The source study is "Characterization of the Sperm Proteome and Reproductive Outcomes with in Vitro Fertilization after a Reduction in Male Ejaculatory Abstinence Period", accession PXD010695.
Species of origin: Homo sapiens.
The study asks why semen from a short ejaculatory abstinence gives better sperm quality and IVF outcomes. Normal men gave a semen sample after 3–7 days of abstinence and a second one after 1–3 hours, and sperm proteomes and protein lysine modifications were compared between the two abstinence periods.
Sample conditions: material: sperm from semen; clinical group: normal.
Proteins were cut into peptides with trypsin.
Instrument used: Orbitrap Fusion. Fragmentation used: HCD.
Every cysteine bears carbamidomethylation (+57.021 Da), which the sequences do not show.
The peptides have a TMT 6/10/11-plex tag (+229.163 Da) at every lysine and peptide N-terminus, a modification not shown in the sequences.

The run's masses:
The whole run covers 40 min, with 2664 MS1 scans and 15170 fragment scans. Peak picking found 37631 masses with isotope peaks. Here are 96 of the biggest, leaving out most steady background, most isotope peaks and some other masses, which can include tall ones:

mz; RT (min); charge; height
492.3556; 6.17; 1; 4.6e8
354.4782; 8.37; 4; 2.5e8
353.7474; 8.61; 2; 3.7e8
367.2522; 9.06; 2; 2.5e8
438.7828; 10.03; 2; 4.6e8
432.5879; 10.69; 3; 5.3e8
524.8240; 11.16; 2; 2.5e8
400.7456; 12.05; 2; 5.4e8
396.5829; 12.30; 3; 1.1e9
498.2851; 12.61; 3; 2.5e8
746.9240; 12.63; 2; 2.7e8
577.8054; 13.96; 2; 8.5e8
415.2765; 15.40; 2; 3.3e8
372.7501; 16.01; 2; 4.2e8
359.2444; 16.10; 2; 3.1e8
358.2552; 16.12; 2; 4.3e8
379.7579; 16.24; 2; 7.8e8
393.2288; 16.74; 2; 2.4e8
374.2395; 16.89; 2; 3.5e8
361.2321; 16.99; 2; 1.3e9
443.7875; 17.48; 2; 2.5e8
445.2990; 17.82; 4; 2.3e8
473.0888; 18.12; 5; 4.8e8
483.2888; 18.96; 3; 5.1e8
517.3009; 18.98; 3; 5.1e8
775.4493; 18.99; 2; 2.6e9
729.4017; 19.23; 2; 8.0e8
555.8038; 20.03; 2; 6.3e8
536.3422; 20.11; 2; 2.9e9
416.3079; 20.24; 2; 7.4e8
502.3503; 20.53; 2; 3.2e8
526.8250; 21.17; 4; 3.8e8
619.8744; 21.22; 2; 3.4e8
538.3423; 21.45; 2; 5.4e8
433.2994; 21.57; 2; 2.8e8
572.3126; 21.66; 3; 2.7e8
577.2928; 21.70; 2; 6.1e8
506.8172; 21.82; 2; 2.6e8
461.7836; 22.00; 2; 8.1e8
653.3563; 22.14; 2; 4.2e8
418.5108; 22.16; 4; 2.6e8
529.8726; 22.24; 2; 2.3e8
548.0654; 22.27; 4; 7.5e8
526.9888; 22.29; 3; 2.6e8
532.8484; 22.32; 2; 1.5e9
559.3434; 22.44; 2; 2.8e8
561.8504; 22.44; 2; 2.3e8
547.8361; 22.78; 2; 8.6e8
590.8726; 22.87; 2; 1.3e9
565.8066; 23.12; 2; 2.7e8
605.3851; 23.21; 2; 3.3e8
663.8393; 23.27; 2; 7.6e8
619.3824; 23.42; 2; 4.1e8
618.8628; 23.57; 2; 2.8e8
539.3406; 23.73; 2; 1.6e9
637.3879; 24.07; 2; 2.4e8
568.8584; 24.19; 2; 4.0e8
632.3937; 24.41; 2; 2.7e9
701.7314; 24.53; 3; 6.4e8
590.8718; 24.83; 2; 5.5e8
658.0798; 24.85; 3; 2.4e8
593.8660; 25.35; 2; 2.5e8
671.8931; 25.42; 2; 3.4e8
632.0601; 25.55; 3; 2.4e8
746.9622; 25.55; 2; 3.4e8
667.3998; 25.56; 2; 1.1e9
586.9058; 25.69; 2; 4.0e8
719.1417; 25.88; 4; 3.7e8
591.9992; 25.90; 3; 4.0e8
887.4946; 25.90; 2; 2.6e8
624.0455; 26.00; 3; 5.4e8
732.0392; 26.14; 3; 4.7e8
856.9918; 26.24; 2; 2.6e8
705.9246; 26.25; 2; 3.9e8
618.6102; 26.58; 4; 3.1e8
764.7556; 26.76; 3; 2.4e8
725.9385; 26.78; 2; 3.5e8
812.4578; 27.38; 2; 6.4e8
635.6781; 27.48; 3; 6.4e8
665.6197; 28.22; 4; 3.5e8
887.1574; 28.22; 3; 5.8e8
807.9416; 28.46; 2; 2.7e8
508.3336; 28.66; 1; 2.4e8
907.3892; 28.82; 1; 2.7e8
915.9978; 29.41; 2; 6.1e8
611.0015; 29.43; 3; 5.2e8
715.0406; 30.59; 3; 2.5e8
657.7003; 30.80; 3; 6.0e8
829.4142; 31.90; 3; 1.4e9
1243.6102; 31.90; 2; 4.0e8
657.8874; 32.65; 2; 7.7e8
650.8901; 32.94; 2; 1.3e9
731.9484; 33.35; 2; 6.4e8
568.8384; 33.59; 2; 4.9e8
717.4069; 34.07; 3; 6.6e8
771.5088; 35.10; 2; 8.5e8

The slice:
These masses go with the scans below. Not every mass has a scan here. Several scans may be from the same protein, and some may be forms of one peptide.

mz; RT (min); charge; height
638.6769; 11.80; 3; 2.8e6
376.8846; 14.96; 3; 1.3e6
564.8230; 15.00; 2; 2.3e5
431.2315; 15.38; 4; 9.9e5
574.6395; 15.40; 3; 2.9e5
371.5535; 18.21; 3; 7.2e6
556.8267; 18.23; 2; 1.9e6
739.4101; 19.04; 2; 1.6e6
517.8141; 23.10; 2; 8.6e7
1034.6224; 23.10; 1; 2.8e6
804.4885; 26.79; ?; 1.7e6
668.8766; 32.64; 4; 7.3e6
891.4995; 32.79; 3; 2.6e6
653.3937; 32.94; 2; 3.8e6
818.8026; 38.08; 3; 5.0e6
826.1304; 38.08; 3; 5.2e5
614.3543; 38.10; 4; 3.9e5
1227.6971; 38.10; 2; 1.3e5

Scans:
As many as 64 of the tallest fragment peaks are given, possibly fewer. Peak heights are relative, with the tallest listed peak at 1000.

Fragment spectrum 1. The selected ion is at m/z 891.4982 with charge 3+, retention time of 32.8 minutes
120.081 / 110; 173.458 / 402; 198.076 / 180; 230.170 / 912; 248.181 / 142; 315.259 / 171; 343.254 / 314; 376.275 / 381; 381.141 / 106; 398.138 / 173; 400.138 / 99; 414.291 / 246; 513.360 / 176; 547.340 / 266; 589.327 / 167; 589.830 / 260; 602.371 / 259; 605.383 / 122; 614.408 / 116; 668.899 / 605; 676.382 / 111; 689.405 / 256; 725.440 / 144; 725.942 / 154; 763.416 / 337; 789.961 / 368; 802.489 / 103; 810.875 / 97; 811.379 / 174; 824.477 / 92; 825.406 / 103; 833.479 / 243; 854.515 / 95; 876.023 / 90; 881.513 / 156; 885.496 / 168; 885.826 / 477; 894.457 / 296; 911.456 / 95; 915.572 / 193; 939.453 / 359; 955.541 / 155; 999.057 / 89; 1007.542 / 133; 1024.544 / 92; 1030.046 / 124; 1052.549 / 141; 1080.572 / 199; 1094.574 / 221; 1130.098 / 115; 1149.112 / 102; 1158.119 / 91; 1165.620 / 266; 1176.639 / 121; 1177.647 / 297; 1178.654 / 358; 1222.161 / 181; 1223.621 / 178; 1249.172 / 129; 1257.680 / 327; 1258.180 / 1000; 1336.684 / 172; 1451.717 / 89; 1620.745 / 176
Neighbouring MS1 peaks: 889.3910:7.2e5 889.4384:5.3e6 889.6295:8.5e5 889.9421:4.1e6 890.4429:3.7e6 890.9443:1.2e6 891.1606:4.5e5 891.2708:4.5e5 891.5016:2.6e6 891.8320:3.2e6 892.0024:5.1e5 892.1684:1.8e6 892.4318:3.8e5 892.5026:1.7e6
Call: LAVTSYKDIESLMSEGNK (99%)
Matched peaks: whole tag (230.170); a1 (315.259); b1 (343.254); y1 (376.275); b2 (414.291); b3 (513.360); y3 (547.340); b4 (614.408); b8^2 (668.899); y4 (676.382); b9^2 (725.440); b9^2+i (725.942); y5 (763.416); b10^2 (789.961); b11-H2O^2 (824.477); b11^2 (833.479); b12-NH3^2 (881.513); precursor-H2O^3 (885.496); precursor-NH3^3 (885.826); y6 (894.457); b13^2 (955.541); b14^2 (999.057); y7 (1007.542); y14^2 (1030.046); y15^2 (1080.572); y8 (1094.574); y16^2 (1130.098); b17^2 (1149.112); y17^2 (1165.620); y9 (1223.621); y11 (1451.717)

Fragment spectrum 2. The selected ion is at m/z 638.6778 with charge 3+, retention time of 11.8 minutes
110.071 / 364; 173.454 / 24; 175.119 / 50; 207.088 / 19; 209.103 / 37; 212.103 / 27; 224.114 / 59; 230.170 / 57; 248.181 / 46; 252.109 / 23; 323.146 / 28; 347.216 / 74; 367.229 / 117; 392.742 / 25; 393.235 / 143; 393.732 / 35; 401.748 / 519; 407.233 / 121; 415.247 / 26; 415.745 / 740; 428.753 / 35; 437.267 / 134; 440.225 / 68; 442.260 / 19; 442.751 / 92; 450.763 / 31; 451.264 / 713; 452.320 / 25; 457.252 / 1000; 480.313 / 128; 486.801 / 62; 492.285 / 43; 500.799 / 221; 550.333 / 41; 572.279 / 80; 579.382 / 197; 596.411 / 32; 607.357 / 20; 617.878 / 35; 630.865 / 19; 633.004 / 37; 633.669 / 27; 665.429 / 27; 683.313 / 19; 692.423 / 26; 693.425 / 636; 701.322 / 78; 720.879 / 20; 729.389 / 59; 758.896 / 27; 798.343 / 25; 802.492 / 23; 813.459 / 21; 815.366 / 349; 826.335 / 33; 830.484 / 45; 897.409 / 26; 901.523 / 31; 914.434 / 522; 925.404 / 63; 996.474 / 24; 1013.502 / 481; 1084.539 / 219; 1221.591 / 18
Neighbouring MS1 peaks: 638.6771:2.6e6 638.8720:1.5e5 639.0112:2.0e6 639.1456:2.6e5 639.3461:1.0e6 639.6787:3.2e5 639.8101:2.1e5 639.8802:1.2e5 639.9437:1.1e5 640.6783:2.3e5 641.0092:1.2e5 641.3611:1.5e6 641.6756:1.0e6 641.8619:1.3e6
Call: HIVNHAVVNEDPNAR (99%)
Matched peaks: imm. H (110.071); y1 (175.119); int HA (209.103); int PN (212.103); int NH-CO (224.114); whole tag (230.170); int NH (252.109); int NHA (323.146); b4^2 (347.216); b1 (367.229); b5-NH3^2 (407.233); b5^2 (415.745); y4-NH3 (440.225); b6-H2O^2 (442.260); b6-NH3^2 (442.751); b6^2 (451.264); a2 (452.320); y4 (457.252); b2 (480.313); b7-NH3^2 (492.285); b7^2 (500.799); b8^2 (550.333); y5 (572.279); b3 (579.382); b9^2 (607.357); precursor-NH3^3 (633.004); a4 (665.429); y6-H2O (683.313); b4 (693.425); y6 (701.322); b11-NH3^2 (720.879); b11^2 (729.389); y7-NH3 (798.343); a5 (802.492); b5-NH3 (813.459); y7 (815.366); b5 (830.484); y8-NH3 (897.409); b6 (901.523); y8 (914.434); y9-NH3 (996.474); y9 (1013.502); y10 (1084.539); y11 (1221.591)

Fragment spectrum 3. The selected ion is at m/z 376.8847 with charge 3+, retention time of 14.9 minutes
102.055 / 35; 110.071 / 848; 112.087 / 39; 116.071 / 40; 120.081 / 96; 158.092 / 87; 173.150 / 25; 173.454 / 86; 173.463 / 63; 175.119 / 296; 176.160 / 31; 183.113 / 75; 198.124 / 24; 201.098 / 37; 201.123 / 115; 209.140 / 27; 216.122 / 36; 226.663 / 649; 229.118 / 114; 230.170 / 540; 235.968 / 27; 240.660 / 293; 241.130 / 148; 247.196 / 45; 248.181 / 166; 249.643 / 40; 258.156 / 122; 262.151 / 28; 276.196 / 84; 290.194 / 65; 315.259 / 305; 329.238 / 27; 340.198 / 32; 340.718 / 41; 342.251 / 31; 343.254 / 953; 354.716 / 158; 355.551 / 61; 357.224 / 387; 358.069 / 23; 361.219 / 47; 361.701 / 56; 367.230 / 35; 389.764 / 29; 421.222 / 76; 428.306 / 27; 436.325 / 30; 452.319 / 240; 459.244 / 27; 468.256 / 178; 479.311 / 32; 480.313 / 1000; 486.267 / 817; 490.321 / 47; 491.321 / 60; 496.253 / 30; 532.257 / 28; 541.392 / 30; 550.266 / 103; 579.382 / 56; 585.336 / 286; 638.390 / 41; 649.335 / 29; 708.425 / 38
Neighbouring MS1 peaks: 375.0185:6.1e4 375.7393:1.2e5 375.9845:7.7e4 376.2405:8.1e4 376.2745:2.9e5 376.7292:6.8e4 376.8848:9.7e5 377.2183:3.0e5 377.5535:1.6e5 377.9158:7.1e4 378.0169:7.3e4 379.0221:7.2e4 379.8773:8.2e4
Call: LHVEVM[Oxidation]R (99%)
Matched peaks: imm. E (102.055); imm. H (110.071); imm. R-NH3 (112.087); y1-NH3 (158.092); y1 (175.119); int VE-CO (201.123); int VE (229.118); whole tag (230.170); b2^2 (240.660); y2-CH4SO (258.156); b3^2 (290.194); a1 (315.259); b1 (343.254); b4^2 (354.716); precursor-CH4SO^3 (355.551); y3-CH4SO (357.224); y3 (421.222); a2 (452.319); b2 (480.313); y4-CH4SO (486.267); y4-H2O (532.257); y4 (550.266); b3 (579.382); y5-CH4SO (585.336); y5 (649.335); b4 (708.425)

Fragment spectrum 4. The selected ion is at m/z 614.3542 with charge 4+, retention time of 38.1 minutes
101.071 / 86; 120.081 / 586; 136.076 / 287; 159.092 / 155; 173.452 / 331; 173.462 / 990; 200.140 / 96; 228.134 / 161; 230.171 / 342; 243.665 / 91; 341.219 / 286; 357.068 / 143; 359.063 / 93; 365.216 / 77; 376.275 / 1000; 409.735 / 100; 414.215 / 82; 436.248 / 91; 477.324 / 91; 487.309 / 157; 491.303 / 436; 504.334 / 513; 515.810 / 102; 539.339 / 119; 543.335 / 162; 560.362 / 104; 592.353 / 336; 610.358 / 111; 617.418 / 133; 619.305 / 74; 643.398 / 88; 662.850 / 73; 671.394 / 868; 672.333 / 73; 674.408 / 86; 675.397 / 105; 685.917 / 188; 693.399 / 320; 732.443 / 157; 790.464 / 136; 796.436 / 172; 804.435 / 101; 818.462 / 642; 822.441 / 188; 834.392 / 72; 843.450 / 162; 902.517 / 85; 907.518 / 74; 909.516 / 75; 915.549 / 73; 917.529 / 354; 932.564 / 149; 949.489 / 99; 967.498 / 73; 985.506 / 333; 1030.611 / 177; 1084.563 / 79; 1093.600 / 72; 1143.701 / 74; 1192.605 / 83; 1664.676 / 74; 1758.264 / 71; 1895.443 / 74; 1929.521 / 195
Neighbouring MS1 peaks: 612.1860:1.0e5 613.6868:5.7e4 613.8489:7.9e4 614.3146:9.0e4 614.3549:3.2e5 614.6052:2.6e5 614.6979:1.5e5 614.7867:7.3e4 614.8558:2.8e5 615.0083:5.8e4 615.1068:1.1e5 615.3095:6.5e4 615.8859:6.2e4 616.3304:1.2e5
Call: LAEQFVLLNLVYETTDK (99%)
Matched peaks: imm. Q (101.071); imm. F (120.081); imm. Y (136.076); int LN-CO (200.140); int LN (228.134); whole tag (230.171); int LLN (341.219); y1 (376.275); y2 (491.303); b3 (543.335); y3 (592.353); a4 (643.398); b4 (671.394); y4-H2O (675.397); y4 (693.399); a5 (790.464); y5-H2O (804.435); b5 (818.462); y5 (822.441); b6 (917.529); y6-H2O (967.498); y6 (985.506); b7 (1030.611); y7 (1084.563); b8 (1143.701)

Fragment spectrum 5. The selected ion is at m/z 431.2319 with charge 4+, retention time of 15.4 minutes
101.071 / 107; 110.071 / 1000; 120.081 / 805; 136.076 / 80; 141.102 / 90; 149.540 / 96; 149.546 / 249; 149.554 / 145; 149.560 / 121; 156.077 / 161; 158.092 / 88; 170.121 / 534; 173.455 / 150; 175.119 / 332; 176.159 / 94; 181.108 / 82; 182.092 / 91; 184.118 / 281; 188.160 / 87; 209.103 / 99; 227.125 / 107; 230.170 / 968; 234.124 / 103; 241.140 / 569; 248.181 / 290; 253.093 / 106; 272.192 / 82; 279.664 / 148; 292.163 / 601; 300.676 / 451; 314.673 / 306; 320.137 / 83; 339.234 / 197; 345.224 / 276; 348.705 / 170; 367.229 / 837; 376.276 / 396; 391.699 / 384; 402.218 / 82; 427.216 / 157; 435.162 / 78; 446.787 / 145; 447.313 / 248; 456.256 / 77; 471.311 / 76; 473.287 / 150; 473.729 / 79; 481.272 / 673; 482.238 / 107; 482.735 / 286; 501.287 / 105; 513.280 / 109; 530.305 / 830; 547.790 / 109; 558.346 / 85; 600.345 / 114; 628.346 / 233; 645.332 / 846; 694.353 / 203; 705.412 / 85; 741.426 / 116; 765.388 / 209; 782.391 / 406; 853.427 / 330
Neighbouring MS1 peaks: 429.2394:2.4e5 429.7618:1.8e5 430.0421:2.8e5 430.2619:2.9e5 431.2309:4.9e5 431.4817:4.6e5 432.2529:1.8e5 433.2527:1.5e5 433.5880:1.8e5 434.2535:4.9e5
Call: HNFLQAHN[Deamidated]GQGLR (99%)
Matched peaks: imm. Q (101.071); imm. H (110.071); imm. F (120.081); y1-NH3 (158.092); y1 (175.119); int AH-CO (181.108); b1^2 (184.118); int AH (209.103); whole tag (230.170); b2^2 (241.140); int HN[Deamidated] (253.093); b3^2 (314.673); a1 (339.234); y3 (345.224); b1 (367.229); y7^2 (391.699); y8^2 (427.216); y4-NH3 (456.256); y4 (473.287); b2 (481.272); y9-NH3^2 (482.735); y5-NH3 (513.280); y5 (530.305); y10^2 (547.790); a3 (600.345); b3 (628.346); y6 (645.332); b4 (741.426); b12-H2O^2 (765.388); y7 (782.391); y8 (853.427)

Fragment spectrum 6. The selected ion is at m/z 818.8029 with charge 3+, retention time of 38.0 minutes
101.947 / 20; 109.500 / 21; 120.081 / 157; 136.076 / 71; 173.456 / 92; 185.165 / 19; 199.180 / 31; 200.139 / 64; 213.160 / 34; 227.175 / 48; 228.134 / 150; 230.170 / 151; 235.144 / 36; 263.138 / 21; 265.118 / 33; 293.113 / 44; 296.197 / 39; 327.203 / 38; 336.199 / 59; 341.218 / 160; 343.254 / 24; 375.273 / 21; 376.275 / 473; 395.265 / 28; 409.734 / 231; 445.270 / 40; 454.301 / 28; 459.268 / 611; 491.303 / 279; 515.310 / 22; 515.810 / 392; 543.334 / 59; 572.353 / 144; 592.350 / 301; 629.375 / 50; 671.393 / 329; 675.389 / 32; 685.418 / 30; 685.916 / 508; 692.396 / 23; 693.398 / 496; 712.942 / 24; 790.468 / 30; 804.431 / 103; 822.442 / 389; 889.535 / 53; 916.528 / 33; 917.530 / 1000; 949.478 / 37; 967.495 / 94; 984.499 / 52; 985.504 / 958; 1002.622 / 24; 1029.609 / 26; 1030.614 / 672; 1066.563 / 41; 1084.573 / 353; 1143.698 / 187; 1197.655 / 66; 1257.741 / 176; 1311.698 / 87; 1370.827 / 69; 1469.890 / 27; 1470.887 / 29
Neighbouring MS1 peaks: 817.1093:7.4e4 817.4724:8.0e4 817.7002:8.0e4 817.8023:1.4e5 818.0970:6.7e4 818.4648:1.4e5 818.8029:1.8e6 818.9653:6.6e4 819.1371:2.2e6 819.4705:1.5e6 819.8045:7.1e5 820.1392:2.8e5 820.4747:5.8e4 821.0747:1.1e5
Same neutral mass as scan 4, in a different charge state and at about the same time. Shared peaks include that scan's b8, y1, y2, y3, y4, y5, y6 and y7.
Call: LAEQFVLLNLVYETTDK (99%)
Matched peaks: imm. F (120.081); imm. Y (136.076); int VL-CO (185.165); int LL-CO (199.180); int LN-CO (200.139); int VL (213.160); int LL (227.175); int LN (228.134); whole tag (230.170); int VY-CO (235.144); int VY (263.138); int YE-CO (265.118); int YE (293.113); int NLV (327.203); int LLN (341.218); b1 (343.254); y1 (376.275); int LLNL (454.301); y2 (491.303); b3 (543.334); y3 (592.350); b4 (671.393); y4-H2O (675.389); y4 (693.398); y5-H2O (804.431); y5 (822.442); a6 (889.535); b6 (917.530); y6-H2O (967.495); y6 (985.504); a7 (1002.622); b7 (1030.614); y7-H2O (1066.563); y7 (1084.573); b8 (1143.698); y8 (1197.655); b9 (1257.741); y9 (1311.698); b10 (1370.827); b11 (1469.890); b11+i (1470.887)

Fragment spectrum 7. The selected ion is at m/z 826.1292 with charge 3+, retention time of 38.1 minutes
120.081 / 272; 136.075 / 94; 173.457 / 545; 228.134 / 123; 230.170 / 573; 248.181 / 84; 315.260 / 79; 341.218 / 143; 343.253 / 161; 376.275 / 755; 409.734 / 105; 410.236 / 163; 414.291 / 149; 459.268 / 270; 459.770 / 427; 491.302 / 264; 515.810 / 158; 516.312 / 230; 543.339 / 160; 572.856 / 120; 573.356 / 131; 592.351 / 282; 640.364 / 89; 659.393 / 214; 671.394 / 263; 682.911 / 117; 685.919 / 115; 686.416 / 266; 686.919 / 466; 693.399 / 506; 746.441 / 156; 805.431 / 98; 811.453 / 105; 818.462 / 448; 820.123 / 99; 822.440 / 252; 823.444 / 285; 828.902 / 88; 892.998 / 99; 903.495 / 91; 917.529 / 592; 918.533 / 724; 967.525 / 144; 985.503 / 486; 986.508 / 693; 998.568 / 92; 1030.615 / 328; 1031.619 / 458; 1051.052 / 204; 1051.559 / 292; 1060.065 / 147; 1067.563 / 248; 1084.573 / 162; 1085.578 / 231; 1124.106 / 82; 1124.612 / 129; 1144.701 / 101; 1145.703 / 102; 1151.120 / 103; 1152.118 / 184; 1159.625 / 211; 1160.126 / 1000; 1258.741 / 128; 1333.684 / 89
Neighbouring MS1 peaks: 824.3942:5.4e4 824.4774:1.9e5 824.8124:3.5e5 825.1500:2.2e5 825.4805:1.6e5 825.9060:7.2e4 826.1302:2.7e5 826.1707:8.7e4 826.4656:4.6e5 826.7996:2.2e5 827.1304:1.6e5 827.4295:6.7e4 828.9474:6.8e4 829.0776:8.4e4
Call: no confident match

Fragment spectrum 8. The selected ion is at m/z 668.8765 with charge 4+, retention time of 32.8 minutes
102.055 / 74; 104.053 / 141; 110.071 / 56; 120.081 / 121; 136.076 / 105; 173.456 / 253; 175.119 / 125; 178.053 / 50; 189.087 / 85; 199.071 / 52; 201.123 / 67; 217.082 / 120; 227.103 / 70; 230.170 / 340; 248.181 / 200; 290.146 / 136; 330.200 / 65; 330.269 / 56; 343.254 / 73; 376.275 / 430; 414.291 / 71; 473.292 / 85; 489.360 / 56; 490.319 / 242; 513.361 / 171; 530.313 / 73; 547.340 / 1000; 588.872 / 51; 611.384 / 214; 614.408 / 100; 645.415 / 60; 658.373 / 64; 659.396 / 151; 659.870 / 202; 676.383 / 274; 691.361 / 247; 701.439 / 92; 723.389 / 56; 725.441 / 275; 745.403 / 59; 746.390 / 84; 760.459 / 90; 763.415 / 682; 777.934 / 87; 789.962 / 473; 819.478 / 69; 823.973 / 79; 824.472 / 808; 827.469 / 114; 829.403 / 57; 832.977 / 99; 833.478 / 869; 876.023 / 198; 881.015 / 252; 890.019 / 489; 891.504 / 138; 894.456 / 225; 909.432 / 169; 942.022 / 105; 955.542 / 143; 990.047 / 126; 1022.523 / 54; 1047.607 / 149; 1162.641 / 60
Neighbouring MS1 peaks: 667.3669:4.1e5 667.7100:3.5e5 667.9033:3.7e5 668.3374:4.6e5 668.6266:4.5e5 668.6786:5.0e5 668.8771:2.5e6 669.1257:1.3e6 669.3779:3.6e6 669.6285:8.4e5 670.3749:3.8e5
The same neutral mass as scan 1, in a different charge state and at about the same time. The peaks in common include that scan's b10^2, b11^2, b13^2, y1, y3, y4, y5 and y6.
Call: LAVTSYKDIESLMSEGNK (99%)
Matched peaks: imm. E (102.055); imm. M (104.053); imm. Y (136.076); int TS (189.087); int ES-H2O (199.071); int VT (201.123); int ES (217.082); whole tag (230.170); b1 (343.254); y1 (376.275); b2 (414.291); y2-NH3 (473.292); y2 (490.319); b3 (513.361); y3-NH3 (530.313); y3 (547.340); b7^2 (611.384); b4 (614.408); y4-H2O (658.373); y4 (676.383); b5 (701.439); int SYKD (723.389); b9^2 (725.441); y5-H2O (745.403); y5-NH3 (746.390); y5 (763.415); b10^2 (789.962); b11-H2O^2 (824.472); b11^2 (833.478); b12-H2O^2 (881.015); b12^2 (890.019); precursor^3 (891.504); y6 (894.456); b13^2 (955.542); b14-H2O^2 (990.047)

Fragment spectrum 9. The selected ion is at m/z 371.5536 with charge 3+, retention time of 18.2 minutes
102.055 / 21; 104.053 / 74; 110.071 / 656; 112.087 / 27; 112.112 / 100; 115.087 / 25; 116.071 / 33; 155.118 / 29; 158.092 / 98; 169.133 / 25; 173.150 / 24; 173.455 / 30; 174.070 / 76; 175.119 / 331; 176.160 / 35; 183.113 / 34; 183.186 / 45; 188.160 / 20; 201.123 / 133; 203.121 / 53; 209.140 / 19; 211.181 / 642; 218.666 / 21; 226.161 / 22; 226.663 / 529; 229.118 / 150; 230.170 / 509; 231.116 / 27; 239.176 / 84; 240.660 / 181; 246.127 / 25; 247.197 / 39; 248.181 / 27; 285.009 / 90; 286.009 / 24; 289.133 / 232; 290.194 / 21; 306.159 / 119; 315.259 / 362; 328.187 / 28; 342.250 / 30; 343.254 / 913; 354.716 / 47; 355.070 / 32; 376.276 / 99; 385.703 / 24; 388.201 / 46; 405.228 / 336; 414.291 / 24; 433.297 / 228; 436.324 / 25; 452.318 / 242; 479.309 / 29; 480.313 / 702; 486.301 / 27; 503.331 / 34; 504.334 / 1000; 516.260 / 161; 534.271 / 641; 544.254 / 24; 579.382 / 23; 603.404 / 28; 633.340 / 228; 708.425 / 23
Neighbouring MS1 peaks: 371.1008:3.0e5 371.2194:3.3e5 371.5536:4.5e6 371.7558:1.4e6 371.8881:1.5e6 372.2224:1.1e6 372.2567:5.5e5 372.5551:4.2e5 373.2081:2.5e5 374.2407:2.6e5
Against scan 3, this peptide measures about 15.99 Da lighter. The peaks in common include scan 3's b1, b2, b2^2, b3, b3^2, b4, b4^2 and y1. Moved by the same mass: scan 3's y3 to 405.228, y4 to 534.271, y5 to 633.340.
Call: LHVEVMR (99%)
Matched peaks: imm. E (102.055); imm. M (104.053); imm. H (110.071); imm. R-NH3 (112.087); y1-NH3 (158.092); y1 (175.119); int VE-CO (201.123); int VM-CO (203.121); int VE (229.118); whole tag (230.170); int VM (231.116); b2^2 (240.660); y2-NH3 (289.133); b3^2 (290.194); y2 (306.159); a1 (315.259); int VEV (328.187); b1 (343.254); b4^2 (354.716); y6^2 (385.703); y3-NH3 (388.201); y3 (405.228); a2 (452.318); b2 (480.313); y4-H2O (516.260); y4 (534.271); b3 (579.382); y5 (633.340); b4 (708.425)

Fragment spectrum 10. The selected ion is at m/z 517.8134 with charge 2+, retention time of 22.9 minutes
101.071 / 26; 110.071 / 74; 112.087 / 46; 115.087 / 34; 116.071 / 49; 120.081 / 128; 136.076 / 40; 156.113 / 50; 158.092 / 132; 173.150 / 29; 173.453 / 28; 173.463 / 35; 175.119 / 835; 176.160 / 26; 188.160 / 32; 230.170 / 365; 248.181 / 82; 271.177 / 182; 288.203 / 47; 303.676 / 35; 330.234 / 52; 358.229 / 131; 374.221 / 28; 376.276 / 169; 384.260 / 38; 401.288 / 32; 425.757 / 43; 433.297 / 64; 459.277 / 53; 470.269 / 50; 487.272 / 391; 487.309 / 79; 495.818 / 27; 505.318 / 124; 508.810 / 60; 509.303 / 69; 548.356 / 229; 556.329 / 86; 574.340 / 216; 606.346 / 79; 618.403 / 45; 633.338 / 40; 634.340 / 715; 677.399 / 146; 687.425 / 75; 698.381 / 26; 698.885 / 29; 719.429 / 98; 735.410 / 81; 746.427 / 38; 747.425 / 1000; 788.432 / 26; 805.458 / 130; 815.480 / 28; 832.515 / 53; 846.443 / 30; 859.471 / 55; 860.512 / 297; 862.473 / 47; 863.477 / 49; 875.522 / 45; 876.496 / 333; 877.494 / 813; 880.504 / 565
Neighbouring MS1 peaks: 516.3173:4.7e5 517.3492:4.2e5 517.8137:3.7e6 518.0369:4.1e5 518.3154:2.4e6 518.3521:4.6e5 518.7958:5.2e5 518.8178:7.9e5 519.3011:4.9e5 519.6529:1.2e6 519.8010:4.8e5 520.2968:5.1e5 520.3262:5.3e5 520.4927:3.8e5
Call: GAEFLLR (98%)
Matched peaks: imm. R-NH3 (112.087); imm. F (120.081); y1-NH3 (158.092); y1 (175.119); whole tag (230.170); y2-NH3 (271.177); y2 (288.203); a2 (330.234); b2 (358.229); y3-NH3 (384.260); y3 (401.288); a3 (459.277); b3 (487.272); precursor-H2O^2 (508.810); precursor-NH3^2 (509.303); y4 (548.356); a4 (606.346); b4 (634.340); y5 (677.399); a5 (719.429); b5 (747.425); a6 (832.515); b6 (860.512)

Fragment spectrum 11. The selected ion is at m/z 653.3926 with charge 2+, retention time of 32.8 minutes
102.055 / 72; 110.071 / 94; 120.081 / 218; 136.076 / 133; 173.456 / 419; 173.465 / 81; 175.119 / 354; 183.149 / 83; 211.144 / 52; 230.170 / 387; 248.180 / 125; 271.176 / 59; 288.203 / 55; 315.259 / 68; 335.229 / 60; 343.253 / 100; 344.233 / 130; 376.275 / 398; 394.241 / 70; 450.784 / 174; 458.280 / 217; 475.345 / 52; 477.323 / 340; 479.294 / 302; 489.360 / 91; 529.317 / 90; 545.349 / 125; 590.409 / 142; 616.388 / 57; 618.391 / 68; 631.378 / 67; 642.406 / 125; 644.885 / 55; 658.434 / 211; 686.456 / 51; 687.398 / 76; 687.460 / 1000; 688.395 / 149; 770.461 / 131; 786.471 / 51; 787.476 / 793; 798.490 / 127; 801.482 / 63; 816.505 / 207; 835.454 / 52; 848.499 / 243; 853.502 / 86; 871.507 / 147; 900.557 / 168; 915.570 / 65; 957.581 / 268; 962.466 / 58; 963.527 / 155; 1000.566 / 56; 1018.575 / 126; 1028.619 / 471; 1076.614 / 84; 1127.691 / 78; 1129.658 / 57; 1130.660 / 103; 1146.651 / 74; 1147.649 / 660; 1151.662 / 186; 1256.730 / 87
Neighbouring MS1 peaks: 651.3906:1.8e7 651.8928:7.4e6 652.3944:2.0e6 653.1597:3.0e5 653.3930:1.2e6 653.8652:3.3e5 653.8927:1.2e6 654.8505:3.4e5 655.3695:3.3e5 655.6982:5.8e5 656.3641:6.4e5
Call: LDALQTFIR (99%)
Matched peaks: imm. F (120.081); y1 (175.119); whole tag (230.170); y2-NH3 (271.176); y2 (288.203); a1 (315.259); b1 (343.253); b2 (458.280); b3 (529.317); b4 (642.406); b5 (770.461); y7 (848.499); b6-H2O (853.502); b6 (871.507); y8 (963.527); b7-H2O (1000.566); b7 (1018.575)

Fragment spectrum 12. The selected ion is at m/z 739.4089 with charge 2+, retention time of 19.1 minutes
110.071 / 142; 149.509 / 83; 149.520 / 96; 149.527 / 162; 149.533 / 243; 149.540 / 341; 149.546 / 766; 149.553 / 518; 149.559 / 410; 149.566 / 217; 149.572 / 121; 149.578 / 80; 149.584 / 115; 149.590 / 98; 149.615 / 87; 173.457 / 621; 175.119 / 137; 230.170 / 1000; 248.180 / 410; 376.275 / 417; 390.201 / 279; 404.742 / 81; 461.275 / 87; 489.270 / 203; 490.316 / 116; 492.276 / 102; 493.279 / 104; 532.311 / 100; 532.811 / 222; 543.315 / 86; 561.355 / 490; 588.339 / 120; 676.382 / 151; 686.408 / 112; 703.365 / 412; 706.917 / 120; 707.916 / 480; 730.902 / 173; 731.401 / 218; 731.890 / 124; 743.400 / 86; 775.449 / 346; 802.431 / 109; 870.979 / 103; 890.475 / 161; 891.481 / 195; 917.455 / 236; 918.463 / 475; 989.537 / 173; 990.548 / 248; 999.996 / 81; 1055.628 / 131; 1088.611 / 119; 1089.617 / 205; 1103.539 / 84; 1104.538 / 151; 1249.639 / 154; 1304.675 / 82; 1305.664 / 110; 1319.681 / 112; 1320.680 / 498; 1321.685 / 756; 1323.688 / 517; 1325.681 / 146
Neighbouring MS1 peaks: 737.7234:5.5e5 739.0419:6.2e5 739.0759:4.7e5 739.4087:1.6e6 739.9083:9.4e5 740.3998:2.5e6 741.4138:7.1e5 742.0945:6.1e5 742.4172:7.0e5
Call: CVVDVDANK (99%)
Matched peaks: whole tag (230.170); y1 (376.275); b1 (390.201); a2 (461.275); b2 (489.270); y2 (490.316); y3 (561.355); b3 (588.339); y4 (676.382); b4 (703.365); precursor-NH3^2 (730.902); precursor-NH3^2+i (731.401); y5 (775.449); b5 (802.431); y6 (890.475); b6 (917.455); y7 (989.537); y8 (1088.611)

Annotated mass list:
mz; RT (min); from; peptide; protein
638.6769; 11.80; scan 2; HIVNHAVVNEDPNAR; KIF13B
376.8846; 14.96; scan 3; LHVEVM[Oxidation]R; KIF13B (or a close relative)
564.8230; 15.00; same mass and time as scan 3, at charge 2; LHVEVM[Oxidation]R; KIF13B (or a close relative)
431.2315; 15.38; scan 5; HNFLQAHN[Deamidated]GQGLR; PTPN23
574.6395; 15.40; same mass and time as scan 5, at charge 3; HNFLQAHN[Deamidated]GQGLR; PTPN23
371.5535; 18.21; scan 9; LHVEVMR; KIF13B (or a close relative)
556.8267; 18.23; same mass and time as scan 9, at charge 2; LHVEVMR; KIF13B (or a close relative)
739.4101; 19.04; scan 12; CVVDVDANK; KIF13B
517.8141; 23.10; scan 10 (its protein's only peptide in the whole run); GAEFLLR; CACNG6 (rests on one peptide)
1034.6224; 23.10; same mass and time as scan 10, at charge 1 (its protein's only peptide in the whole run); GAEFLLR; CACNG6 (rests on one peptide)
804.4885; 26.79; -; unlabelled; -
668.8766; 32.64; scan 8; LAVTSYKDIESLMSEGNK; KIF13B
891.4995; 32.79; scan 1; LAVTSYKDIESLMSEGNK; KIF13B
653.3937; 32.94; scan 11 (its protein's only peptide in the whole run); LDALQTFIR; CADPS (rests on one peptide)
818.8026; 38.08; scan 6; LAEQFVLLNLVYETTDK; AGR2
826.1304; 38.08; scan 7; unlabelled; -
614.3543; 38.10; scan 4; LAEQFVLLNLVYETTDK; AGR2
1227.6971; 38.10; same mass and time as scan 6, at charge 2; LAEQFVLLNLVYETTDK; AGR2

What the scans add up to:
- Scans 1, 2, 3, 8, 9 and 12: 4 peptides of Kinesin-like protein KIF13B (KIF13B, Q9NQT8). These scans cover residues 26-34, 189-206, 352-366 and 833-839 of its 1826 residues. 1 of the peptides could also come from a close relative.